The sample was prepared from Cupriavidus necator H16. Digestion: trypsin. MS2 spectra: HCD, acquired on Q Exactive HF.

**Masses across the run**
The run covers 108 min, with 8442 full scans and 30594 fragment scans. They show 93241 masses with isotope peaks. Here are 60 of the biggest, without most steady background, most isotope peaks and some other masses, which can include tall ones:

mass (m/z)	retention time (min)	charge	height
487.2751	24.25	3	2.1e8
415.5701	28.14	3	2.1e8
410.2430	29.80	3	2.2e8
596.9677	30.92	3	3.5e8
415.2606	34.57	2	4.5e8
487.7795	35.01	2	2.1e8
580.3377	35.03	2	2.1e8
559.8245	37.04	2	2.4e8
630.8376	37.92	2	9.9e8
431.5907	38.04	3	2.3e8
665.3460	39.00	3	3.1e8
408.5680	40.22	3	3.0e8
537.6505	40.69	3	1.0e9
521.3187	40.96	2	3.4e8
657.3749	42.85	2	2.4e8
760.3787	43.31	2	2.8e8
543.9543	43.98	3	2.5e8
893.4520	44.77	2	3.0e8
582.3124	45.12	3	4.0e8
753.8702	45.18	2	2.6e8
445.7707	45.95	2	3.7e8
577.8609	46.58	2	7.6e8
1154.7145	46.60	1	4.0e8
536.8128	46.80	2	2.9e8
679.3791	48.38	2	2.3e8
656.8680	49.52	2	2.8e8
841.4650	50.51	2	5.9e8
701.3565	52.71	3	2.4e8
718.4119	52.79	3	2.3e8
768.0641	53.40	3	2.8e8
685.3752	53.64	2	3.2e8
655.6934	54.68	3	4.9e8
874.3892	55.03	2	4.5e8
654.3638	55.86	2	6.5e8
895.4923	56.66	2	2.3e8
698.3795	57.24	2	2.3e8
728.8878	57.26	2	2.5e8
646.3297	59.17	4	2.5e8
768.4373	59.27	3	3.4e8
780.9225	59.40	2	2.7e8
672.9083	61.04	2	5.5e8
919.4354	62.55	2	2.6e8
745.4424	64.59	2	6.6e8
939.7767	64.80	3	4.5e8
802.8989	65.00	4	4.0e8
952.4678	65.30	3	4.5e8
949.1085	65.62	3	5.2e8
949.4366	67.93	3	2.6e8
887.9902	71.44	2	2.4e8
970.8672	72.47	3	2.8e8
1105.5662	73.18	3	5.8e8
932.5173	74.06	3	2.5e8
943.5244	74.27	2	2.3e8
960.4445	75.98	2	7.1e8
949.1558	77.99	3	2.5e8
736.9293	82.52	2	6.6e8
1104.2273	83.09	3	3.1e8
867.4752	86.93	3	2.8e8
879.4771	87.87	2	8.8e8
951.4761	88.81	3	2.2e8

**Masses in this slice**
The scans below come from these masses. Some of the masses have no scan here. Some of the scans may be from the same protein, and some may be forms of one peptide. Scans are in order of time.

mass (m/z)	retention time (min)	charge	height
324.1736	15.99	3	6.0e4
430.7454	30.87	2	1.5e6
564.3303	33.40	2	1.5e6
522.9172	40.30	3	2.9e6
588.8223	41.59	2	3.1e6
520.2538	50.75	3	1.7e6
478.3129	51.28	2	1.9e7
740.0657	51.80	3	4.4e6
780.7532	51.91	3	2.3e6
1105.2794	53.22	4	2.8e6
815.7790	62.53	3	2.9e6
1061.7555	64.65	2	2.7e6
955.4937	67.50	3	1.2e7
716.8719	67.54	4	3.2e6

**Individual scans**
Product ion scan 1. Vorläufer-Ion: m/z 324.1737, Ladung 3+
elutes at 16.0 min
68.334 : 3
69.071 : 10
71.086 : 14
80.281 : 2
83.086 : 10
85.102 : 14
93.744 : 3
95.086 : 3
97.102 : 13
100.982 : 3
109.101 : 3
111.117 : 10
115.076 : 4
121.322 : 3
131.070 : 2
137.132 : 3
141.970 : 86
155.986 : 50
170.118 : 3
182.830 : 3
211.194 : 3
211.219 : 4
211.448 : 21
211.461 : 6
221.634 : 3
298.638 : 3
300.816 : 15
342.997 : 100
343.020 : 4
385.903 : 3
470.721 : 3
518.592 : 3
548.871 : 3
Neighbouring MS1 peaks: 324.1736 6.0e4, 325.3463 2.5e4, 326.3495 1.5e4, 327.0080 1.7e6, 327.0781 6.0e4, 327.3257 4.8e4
Peak identities: no assignments
Candidate: not identified

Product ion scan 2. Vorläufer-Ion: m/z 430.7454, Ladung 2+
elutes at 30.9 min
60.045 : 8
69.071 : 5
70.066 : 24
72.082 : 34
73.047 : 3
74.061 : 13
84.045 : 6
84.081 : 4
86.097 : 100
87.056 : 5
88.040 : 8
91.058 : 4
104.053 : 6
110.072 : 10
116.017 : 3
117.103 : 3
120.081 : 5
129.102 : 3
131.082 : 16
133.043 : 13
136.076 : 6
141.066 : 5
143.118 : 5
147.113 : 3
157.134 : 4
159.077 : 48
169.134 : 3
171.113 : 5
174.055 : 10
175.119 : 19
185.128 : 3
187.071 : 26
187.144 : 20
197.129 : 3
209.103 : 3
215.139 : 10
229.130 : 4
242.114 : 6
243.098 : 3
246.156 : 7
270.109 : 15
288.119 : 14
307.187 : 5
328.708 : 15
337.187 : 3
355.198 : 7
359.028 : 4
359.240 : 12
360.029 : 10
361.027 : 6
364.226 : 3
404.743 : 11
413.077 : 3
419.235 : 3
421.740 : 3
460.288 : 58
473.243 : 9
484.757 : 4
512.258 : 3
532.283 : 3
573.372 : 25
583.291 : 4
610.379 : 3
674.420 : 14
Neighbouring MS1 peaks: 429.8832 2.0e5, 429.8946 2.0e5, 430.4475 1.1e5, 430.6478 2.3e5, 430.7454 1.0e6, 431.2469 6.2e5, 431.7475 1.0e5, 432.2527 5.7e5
Peak identities: [(74.06, "imm(T)"), (86.10, "imm(L/I)"), (88.04, "a1"), (157.13, "int IA-CO"), (159.08, "a2"), (175.12, "y1"), (185.13, "int IA"), (187.07, "b2"), (187.14, "int TL-CO"), (197.13, "int TL-H2O"), (215.14, "int TL"), (229.13, "y2-NH3"), (246.16, "y2"), (270.11, "b3-H2O"), (288.12, "b3"), (328.71, "y6-H2O++"), (359.24, "y3"), (364.23, "y7-H2O++"), (421.74, "precursor-H2O++"), (460.29, "y4"), (573.37, "y5"), (674.42, "y6")]
Candidate: DATLTIAR [0.99]
Source protein: Branched-chain-amino-acid aminotransferase (ilvE, Q0KE61)

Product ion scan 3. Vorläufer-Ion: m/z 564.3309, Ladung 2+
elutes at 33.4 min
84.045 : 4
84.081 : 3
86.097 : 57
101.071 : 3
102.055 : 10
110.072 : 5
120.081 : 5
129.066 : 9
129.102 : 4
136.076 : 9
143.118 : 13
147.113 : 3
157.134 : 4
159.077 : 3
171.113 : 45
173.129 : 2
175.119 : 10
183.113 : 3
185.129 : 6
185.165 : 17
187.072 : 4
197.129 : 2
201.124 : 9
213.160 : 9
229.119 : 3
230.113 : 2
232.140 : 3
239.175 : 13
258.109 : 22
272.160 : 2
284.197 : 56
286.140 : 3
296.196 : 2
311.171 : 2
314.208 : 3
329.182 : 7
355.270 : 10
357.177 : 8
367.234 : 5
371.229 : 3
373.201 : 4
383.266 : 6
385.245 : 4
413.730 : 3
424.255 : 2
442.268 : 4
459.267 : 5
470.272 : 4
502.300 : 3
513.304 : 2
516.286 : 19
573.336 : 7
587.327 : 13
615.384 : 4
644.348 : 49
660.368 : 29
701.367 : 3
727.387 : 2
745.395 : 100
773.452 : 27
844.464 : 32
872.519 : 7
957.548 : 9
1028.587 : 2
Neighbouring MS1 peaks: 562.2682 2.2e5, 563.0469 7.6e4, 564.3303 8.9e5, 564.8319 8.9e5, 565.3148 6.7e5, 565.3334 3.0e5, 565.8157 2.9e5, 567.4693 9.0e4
Peak identities: [(86.10, "imm(L/I)"), (143.12, "a2"), (157.13, "int AL-CO"), (159.08, "int TG"), (171.11, "b2"), (173.13, "int VT-CO"), (175.12, "y1"), (183.11, "int VT-H2O"), (185.13, "int AL"), (185.17, "int LV-CO"), (201.12, "int VT"), (213.16, "int LV"), (230.11, "int TGA"), (232.14, "y2"), (284.20, "b3"), (296.20, "int LVT-H2O"), (314.21, "int LVT"), (329.18, "int VTGA"), (355.27, "a4"), (371.23, "int LVTG"), (373.20, "y9++"), (383.27, "b4"), (385.25, "int ALVT"), (413.73, "y10-H2O++"), (459.27, "y5"), (470.27, "y11-H2O++"), (516.29, "y6"), (587.33, "y7"), (644.35, "y8"), (727.39, "y9-H2O"), (745.40, "y9"), (844.46, "y10"), (957.55, "y11"), (1028.59, "y12")]
Candidate: VALVTGAGGGIGR [0.99]
Source protein: SDR family NAD(P)-dependent oxidoreductase (H16_B0687, Q0K3E0)
Another precursor seems to contribute: AGEVISAEVVR, 2+, precursor 565.31. Ions: b2 129.07, b3 258.11, b4 357.18, y4 502.30, y5 573.34, y6 660.37, y7 773.45, y8 872.52

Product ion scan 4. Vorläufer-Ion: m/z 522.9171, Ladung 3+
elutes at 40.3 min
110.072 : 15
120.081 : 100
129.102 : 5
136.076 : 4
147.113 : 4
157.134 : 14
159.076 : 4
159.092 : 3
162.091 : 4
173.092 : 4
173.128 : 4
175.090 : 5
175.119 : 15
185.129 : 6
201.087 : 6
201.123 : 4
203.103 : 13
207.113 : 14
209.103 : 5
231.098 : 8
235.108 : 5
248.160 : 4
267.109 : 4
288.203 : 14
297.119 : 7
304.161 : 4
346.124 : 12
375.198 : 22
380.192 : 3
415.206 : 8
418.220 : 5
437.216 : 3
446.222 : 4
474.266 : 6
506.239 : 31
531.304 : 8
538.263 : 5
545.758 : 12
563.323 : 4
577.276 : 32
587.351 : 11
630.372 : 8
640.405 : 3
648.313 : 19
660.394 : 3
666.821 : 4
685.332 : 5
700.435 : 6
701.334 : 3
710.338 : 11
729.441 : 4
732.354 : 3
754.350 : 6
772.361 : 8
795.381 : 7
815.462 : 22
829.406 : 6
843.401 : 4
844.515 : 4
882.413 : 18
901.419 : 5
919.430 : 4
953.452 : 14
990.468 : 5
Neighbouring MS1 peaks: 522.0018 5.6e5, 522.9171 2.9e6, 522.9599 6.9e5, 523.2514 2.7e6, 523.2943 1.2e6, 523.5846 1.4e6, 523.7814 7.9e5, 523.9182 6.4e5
Peak identities: [(110.07, "imm(H)"), (120.08, "imm(F)"), (159.08, "int AS"), (173.09, "int AE-CO"), (173.13, "int SI-CO"), (175.12, "y1"), (201.09, "int AE"), (201.12, "int SI"), (207.11, "a2"), (209.10, "int HA"), (235.11, "b2"), (267.11, "int EH"), (304.16, "y2"), (375.20, "y3"), (380.19, "int IEH"), (506.24, "y4"), (545.76, "y10++"), (577.28, "y5"), (648.31, "y6"), (666.82, "y12++"), (685.33, "b6"), (701.33, "y13-H2O++"), (710.34, "y13++"), (754.35, "b7-H2O"), (772.36, "b7"), (795.38, "y7"), (882.41, "y8"), (901.42, "b8-H2O"), (919.43, "b8"), (953.45, "y9"), (990.47, "b9")]
Candidate: FSIEHASFAAMAER [0.99]
Source protein: Ribosomal RNA small subunit methyltransferase H (rsmH, Q0K6L6)
Another precursor seems to contribute: TEDIIADIR, 2+, precursor 523.28. Ions: b2 231.10, y2 288.20, b3 346.12, y4 474.27, y5 587.35, y6 700.44, y7 815.46

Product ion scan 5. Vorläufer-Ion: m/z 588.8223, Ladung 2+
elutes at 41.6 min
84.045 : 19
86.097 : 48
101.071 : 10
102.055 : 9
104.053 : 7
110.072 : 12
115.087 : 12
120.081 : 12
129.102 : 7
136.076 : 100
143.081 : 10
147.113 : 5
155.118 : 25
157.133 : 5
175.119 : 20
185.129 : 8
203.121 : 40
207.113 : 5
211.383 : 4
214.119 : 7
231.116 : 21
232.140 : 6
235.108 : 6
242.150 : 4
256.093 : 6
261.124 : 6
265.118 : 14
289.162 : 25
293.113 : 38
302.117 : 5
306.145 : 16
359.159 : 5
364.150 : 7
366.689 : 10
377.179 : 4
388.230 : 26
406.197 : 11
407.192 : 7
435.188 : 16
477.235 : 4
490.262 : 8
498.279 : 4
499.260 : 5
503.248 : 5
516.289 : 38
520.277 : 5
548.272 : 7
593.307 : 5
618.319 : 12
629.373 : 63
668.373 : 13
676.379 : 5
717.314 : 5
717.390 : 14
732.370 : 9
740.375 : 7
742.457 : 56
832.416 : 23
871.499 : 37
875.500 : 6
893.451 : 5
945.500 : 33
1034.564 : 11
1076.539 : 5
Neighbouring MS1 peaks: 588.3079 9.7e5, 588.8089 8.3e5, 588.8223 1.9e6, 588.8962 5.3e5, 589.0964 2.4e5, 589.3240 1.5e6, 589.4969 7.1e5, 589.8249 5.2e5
Peak identities: [(84.05, "imm(E-H2O)"), (86.10, "imm(L/I)"), (101.07, "imm(Q)"), (102.06, "imm(E)"), (115.09, "a2"), (136.08, "imm(Y)"), (143.08, "b2"), (175.12, "y1"), (207.11, "int AY-CO"), (214.12, "int VGG"), (232.14, "y2"), (235.11, "int AY"), (242.15, "int LQ"), (265.12, "int YE-CO"), (289.16, "y3"), (293.11, "int YE"), (306.15, "b3"), (364.15, "int AYE"), (388.23, "y4"), (406.20, "int YEL"), (407.19, "a4"), (435.19, "b4"), (477.24, "int AYEL"), (499.26, "y5-NH3"), (516.29, "y5"), (520.28, "a5"), (548.27, "b5"), (629.37, "y6"), (742.46, "y7"), (871.50, "y8"), (945.50, "b9"), (1034.56, "y9")]
Candidate: AAYELLQVGGR [0.99]
Source protein: Ribosomal RNA small subunit methyltransferase H (rsmH, Q0K6L6)
Another precursor seems to contribute: VMLDVQLSDR, 2+, precursor 588.31. Ions: b2 231.12, y3 377.18, y4 490.26, y5 618.32, y6 717.39, y7 832.42, y9 1076.54

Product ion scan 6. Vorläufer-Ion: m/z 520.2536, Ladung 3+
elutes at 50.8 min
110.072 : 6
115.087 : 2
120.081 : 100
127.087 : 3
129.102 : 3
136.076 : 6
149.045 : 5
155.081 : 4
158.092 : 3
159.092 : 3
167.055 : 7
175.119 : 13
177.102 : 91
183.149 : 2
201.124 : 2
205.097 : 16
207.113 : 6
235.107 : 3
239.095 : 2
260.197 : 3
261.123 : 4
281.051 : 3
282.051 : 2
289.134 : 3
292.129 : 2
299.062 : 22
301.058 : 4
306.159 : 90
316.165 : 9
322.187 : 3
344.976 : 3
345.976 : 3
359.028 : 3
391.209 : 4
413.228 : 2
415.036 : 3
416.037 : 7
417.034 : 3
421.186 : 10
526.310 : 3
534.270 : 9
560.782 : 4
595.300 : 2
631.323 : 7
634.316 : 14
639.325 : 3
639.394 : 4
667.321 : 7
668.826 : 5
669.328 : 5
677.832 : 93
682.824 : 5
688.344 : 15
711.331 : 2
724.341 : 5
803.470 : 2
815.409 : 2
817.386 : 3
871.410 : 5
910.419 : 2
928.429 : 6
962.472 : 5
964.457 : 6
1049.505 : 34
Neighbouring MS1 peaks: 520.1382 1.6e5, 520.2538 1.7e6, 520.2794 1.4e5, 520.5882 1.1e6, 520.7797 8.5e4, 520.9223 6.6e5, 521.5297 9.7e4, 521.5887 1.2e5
Peak identities: [(120.08, "imm(F)"), (127.09, "int GP-CO"), (155.08, "int GP"), (158.09, "y1-NH3"), (175.12, "y1"), (177.10, "a2"), (205.10, "b2"), (207.11, "int FS-CO"), (235.11, "int FS"), (289.13, "y2-NH3"), (292.13, "b3"), (306.16, "y2"), (316.17, "y5++"), (391.21, "int SFR"), (421.19, "y3"), (534.27, "y4"), (560.78, "y9++"), (595.30, "b5"), (631.32, "y5"), (634.32, "y10++"), (668.83, "y11-H2O++"), (669.33, "y11-H2O++ 13C"), (677.83, "y11++"), (688.34, "y6"), (817.39, "y7"), (871.41, "b7"), (910.42, "b8-H2O"), (928.43, "b8"), (964.46, "y8")]
Candidate: GFSFRFEGPLDMR [0.99]
Source protein: Ribosomal RNA small subunit methyltransferase H (rsmH, Q0K6L6)

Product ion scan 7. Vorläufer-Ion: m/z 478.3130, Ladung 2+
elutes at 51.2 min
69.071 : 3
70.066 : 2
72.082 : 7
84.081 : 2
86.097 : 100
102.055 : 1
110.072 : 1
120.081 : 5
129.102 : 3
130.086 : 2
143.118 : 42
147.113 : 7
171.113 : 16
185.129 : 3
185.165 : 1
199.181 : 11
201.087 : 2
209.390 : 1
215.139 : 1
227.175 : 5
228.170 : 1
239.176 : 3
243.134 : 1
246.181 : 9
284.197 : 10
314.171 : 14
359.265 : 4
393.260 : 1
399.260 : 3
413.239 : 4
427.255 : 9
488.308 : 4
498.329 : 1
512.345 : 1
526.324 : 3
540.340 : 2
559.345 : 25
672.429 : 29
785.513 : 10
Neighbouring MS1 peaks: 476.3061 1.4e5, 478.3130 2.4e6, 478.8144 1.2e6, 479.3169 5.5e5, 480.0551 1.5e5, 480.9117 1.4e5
Peak identities: [(72.08, "imm(V)"), (84.08, "imm(K-NH3)"), (86.10, "imm(L/I)"), (102.06, "imm(E)"), (129.10, "y1-H2O"), (130.09, "y1-NH3"), (143.12, "int LG-CO"), (147.11, "y1"), (171.11, "int LG"), (185.13, "b2"), (199.18, "int LI-CO"), (201.09, "int AE"), (215.14, "int EL-CO"), (227.18, "int LI"), (228.17, "y2-H2O"), (243.13, "int EL"), (246.18, "y2"), (284.20, "int LGL"), (314.17, "b3"), (359.27, "y3"), (399.26, "a4"), (413.24, "int ELGL"), (427.26, "b4"), (512.35, "y5-NH3")]
Candidate: LAELGLIVK [0.99]
Source protein: Probable extra-cytoplasmic solute receptor (H16_A3191, Q0K6V5)

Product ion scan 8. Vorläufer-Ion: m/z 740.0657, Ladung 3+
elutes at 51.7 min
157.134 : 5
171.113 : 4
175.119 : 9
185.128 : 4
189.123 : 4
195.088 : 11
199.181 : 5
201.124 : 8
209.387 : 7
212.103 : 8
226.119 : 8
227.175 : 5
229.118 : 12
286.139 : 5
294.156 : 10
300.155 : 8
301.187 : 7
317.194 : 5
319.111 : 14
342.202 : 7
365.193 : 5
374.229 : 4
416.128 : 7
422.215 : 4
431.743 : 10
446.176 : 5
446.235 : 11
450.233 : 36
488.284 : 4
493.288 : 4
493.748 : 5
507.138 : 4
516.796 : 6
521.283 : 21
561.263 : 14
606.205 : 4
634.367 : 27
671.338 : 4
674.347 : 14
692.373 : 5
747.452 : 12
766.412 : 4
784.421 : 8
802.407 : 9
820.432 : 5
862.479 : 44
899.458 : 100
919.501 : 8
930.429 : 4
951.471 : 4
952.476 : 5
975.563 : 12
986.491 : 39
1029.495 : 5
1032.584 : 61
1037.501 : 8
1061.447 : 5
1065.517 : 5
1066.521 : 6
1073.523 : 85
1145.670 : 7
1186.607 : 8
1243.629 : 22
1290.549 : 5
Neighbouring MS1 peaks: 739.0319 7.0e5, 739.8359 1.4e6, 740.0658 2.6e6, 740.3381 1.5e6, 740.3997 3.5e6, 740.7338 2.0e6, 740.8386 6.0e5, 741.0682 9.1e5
Peak identities: [(171.11, "int VA"), (175.12, "y1"), (195.09, "b2"), (199.18, "int LL-CO"), (201.12, "int IS"), (226.12, "int PQ"), (227.18, "int LL"), (229.12, "int LD"), (286.14, "int DLG"), (294.16, "b3"), (317.19, "y3"), (342.20, "int LLD"), (365.19, "b4"), (374.23, "b8++"), (422.22, "b5"), (431.74, "b9++"), (446.24, "y4"), (450.23, "y8++"), (488.28, "b10++"), (493.29, "a6"), (493.75, "y9++"), (516.80, "b11++"), (521.28, "b6"), (561.26, "y5"), (634.37, "b7"), (674.35, "y6"), (747.45, "b8"), (802.41, "y7"), (862.48, "b9"), (899.46, "y8"), (975.56, "b10"), (986.49, "y9"), (1032.58, "b11"), (1073.52, "y10"), (1145.67, "b12"), (1186.61, "y11"), (1243.63, "y12")]
Candidate: GHVAGVLLDLGISSPQIDEAAR [0.99]
Source protein: Ribosomal RNA small subunit methyltransferase H (rsmH, Q0K6L6)
Another precursor seems to contribute: ALDLNMQLEFQR, 2+, precursor 739.38. Ions: b2 185.13, b3 300.16, y5 692.37, y6 820.43, y7 951.47, y8 1065.52

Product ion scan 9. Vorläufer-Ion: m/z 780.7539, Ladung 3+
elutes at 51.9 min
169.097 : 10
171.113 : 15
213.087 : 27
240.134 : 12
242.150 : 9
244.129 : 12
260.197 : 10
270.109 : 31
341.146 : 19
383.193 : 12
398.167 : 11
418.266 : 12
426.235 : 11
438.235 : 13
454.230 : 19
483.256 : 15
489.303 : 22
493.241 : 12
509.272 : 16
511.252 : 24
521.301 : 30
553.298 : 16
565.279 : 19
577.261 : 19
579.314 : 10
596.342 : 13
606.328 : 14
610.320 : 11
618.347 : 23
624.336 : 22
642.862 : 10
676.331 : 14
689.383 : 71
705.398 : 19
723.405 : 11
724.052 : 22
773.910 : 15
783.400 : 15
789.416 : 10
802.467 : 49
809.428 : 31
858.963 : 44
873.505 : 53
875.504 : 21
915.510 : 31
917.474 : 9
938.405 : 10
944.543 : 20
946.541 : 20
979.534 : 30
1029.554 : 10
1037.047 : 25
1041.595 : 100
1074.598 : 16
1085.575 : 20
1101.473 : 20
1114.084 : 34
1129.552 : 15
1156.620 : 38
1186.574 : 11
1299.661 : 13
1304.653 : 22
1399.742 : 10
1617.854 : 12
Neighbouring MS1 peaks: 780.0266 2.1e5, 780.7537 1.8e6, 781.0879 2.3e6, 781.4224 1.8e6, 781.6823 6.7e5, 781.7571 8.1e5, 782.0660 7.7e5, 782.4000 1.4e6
Peak identities: [(169.10, "int PA"), (171.11, "b2"), (213.09, "int PD"), (240.13, "int PAA"), (242.15, "int GAL"), (244.13, "int DK"), (260.20, "y2"), (270.11, "int GPD"), (341.15, "int PDGA"), (383.19, "b4"), (418.27, "y4"), (454.23, "int PDGAL"), (483.26, "a6"), (489.30, "y5"), (493.24, "b6-H2O"), (511.25, "b6"), (521.30, "y11++"), (553.30, "int PDGALV"), (596.34, "a7"), (606.33, "b7-H2O"), (618.35, "y6"), (624.34, "b7"), (642.86, "y13++"), (689.38, "y7"), (705.40, "b8-H2O"), (723.41, "b8"), (724.05, "y22+++"), (773.91, "y15++"), (802.47, "y8"), (809.43, "y16++"), (858.96, "y17++"), (873.51, "y9"), (915.51, "y18++"), (917.47, "b19-H2O++"), (944.54, "y10"), (979.53, "y20++"), (1037.05, "y21++"), (1041.60, "y11"), (1085.58, "y22++"), (1114.08, "y23++"), (1156.62, "y12"), (1299.66, "b13"), (1399.74, "y14"), (1617.85, "y16")]
Candidate: LGPDGALVAFDKDPAAIAEAGTIK [0.99]
Source protein: Ribosomal RNA small subunit methyltransferase H (rsmH, Q0K6L6)

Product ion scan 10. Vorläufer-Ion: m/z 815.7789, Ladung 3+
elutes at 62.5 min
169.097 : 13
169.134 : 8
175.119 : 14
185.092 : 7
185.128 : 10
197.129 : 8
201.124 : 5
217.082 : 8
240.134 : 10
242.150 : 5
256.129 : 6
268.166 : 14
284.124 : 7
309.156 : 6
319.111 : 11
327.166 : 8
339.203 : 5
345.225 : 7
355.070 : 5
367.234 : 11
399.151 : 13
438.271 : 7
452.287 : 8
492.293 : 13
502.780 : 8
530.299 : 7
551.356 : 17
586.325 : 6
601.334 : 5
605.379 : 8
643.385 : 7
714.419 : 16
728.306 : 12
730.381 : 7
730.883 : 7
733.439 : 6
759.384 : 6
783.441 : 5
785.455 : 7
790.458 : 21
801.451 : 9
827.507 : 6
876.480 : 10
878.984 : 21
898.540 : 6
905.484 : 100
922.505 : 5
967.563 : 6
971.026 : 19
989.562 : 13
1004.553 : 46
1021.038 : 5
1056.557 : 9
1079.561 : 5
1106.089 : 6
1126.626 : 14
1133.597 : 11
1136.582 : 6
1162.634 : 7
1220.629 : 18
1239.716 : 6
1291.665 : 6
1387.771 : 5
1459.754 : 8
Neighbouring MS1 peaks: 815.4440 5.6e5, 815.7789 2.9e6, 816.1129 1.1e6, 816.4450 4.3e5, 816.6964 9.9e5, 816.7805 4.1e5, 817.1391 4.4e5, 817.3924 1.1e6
Peak identities: [(169.10, "int AP"), (169.13, "int PV-CO"), (175.12, "y1"), (185.09, "int SP"), (185.13, "b2"), (197.13, "int PV"), (217.08, "int SE"), (240.13, "int PAA"), (242.15, "int QI"), (256.13, "int ASP"), (268.17, "int APV"), (327.17, "int ASPA"), (339.20, "int APVA"), (345.23, "y3"), (367.23, "int PVAV"), (452.29, "b5"), (492.29, "y4"), (502.78, "y9++"), (530.30, "int PVAVY"), (551.36, "b6"), (605.38, "y5"), (643.39, "int PVAVYL"), (714.42, "b7"), (730.38, "y14++"), (730.88, "y14++ 13C"), (733.44, "y6"), (790.46, "y7"), (827.51, "b8"), (898.54, "b9"), (905.48, "y8"), (967.56, "b10-H2O"), (1004.55, "y9"), (1133.60, "y10"), (1220.63, "y11"), (1291.67, "y12"), (1459.75, "y14")]
Candidate: IAPVAVYLASPAASEVN(deam)GQIFAVR with an M+1 precursor [0.90]
Source protein: SDR family NAD(P)-dependent oxidoreductase (H16_B0687, Q0K3E0)

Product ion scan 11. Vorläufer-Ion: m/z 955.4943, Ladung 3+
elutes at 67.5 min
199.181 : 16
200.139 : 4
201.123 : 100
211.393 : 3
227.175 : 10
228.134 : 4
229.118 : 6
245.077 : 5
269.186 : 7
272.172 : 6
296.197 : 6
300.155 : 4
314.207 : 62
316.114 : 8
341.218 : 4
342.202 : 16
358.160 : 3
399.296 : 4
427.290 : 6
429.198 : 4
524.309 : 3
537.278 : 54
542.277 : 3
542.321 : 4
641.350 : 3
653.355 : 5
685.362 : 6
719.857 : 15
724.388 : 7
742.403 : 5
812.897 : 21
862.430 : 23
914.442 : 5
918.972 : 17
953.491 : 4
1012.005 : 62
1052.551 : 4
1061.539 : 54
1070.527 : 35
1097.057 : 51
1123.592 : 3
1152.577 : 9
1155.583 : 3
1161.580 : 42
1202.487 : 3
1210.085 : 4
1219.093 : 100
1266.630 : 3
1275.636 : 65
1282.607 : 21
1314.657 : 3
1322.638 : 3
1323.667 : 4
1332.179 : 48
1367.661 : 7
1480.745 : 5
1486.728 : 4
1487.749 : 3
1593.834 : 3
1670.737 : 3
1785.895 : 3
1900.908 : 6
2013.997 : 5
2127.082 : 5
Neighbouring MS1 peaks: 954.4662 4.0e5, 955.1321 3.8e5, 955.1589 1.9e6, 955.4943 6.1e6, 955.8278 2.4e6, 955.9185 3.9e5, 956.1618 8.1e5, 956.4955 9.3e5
Peak identities: [(199.18, "int LL-CO"), (201.12, "b2"), (227.18, "int LL"), (229.12, "int LD"), (245.08, "int DE"), (296.20, "b3-H2O"), (300.16, "int EAV"), (314.21, "b3"), (316.11, "int DEA"), (342.20, "int LLD"), (358.16, "int LDE"), (399.30, "a4"), (427.29, "b4"), (429.20, "int LDEA"), (524.31, "b5-H2O"), (537.28, "y5"), (542.32, "b5"), (653.36, "b6-H2O"), (719.86, "y13++"), (724.39, "b7-H2O"), (742.40, "b7"), (812.90, "y14++"), (862.43, "y15++"), (914.44, "y8"), (918.97, "y16++"), (1012.01, "y18++"), (1061.54, "y19++"), (1070.53, "y10"), (1097.06, "y20++"), (1152.58, "y21-H2O++"), (1155.58, "b21-NH3++"), (1161.58, "y21++"), (1210.09, "y22-H2O++"), (1219.09, "y22++"), (1266.63, "y23-H2O++"), (1275.64, "y23++"), (1282.61, "y12"), (1323.67, "y24-NH3++"), (1332.18, "y24++")]
Candidate: TVLLDEAVDALVWRPDGVYVDGTFGR with an M+1 precursor [0.99]
Source protein: Ribosomal RNA small subunit methyltransferase H (rsmH, Q0K6L6)

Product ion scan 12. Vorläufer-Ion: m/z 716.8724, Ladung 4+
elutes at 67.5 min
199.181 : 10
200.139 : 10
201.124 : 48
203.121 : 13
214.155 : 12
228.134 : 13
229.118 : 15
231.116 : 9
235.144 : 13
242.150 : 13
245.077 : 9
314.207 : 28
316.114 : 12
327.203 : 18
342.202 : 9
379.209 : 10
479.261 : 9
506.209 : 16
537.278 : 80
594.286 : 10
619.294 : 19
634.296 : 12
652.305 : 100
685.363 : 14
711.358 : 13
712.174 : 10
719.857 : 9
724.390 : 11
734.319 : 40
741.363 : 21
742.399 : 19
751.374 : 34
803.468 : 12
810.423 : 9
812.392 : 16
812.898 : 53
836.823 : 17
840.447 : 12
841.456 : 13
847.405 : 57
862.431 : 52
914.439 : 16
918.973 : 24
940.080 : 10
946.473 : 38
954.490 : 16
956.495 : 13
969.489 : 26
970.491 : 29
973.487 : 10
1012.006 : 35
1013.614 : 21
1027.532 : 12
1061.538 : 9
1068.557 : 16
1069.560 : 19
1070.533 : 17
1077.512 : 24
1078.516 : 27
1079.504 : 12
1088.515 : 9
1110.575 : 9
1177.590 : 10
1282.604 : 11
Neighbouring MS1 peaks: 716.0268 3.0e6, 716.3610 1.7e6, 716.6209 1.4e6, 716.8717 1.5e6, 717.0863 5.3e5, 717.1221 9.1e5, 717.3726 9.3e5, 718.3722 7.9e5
Peak identities: [(201.12, "b2"), (229.12, "int LD"), (245.08, "int DE"), (314.21, "b3"), (316.11, "int DEA"), (342.20, "int LLD"), (379.21, "y3"), (537.28, "y5"), (634.30, "y6-H2O"), (652.31, "y6"), (719.86, "y13++"), (724.39, "b7-H2O"), (742.40, "b7"), (751.37, "y7"), (812.90, "y14++"), (862.43, "y15++"), (914.44, "y8"), (918.97, "y16++"), (954.49, "y17++"), (956.50, "b9"), (1012.01, "y18++"), (1027.53, "b10"), (1061.54, "y19++"), (1070.53, "y10"), (1282.60, "y12")]
Candidate: TVLLDEAVDALVWRPDGVYVDGTFGR with an M+1 precursor [0.99]
Source protein: Ribosomal RNA small subunit methyltransferase H (rsmH, Q0K6L6)

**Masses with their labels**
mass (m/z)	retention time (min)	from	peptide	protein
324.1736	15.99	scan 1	unknown	-
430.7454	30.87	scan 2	DATLTIAR	ilvE
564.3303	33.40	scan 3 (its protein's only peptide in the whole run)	VALVTGAGGGIGR	SDR family NAD(P)-dependent oxidoreductase (Q0K3E0) (rests on one peptide)
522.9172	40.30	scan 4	FSIEHASFAAMAER	rsmH
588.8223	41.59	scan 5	AAYELLQVGGR	rsmH
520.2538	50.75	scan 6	GFSFRFEGPLDMR	rsmH
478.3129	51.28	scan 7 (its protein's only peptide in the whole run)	LAELGLIVK	Probable extra-cytoplasmic solute receptor (Q0K6V5) (rests on one peptide)
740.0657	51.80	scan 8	GHVAGVLLDLGISSPQIDEAAR	rsmH
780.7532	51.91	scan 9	LGPDGALVAFDKDPAAIAEAGTIK	rsmH
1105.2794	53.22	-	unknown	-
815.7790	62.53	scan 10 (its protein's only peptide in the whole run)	IAPVAVYLASPAASEVN(deam)GQIFAVR with an M+1 precursor	SDR family NAD(P)-dependent oxidoreductase (Q0K3E0) (rests on one peptide)
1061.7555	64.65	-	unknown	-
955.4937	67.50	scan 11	TVLLDEAVDALVWRPDGVYVDGTFGR with an M+1 precursor	rsmH
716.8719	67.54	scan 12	TVLLDEAVDALVWRPDGVYVDGTFGR with an M+1 precursor	rsmH

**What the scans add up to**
- Scans 3 and 10: 2 peptides of SDR family NAD(P)-dependent oxidoreductase (H16_B0687, Q0K3E0). These scans cover residues 9-21 and 227-250 of its 304 residues.
- Scans 4, 5, 6, 8, 9, 11 and 12: 6 peptides of Ribosomal RNA small subunit methyltransferase H (rsmH, Q0K6L6). These scans cover residues 16-41, 52-75, 79-92, 97-131 and 233-243 of its 333 residues.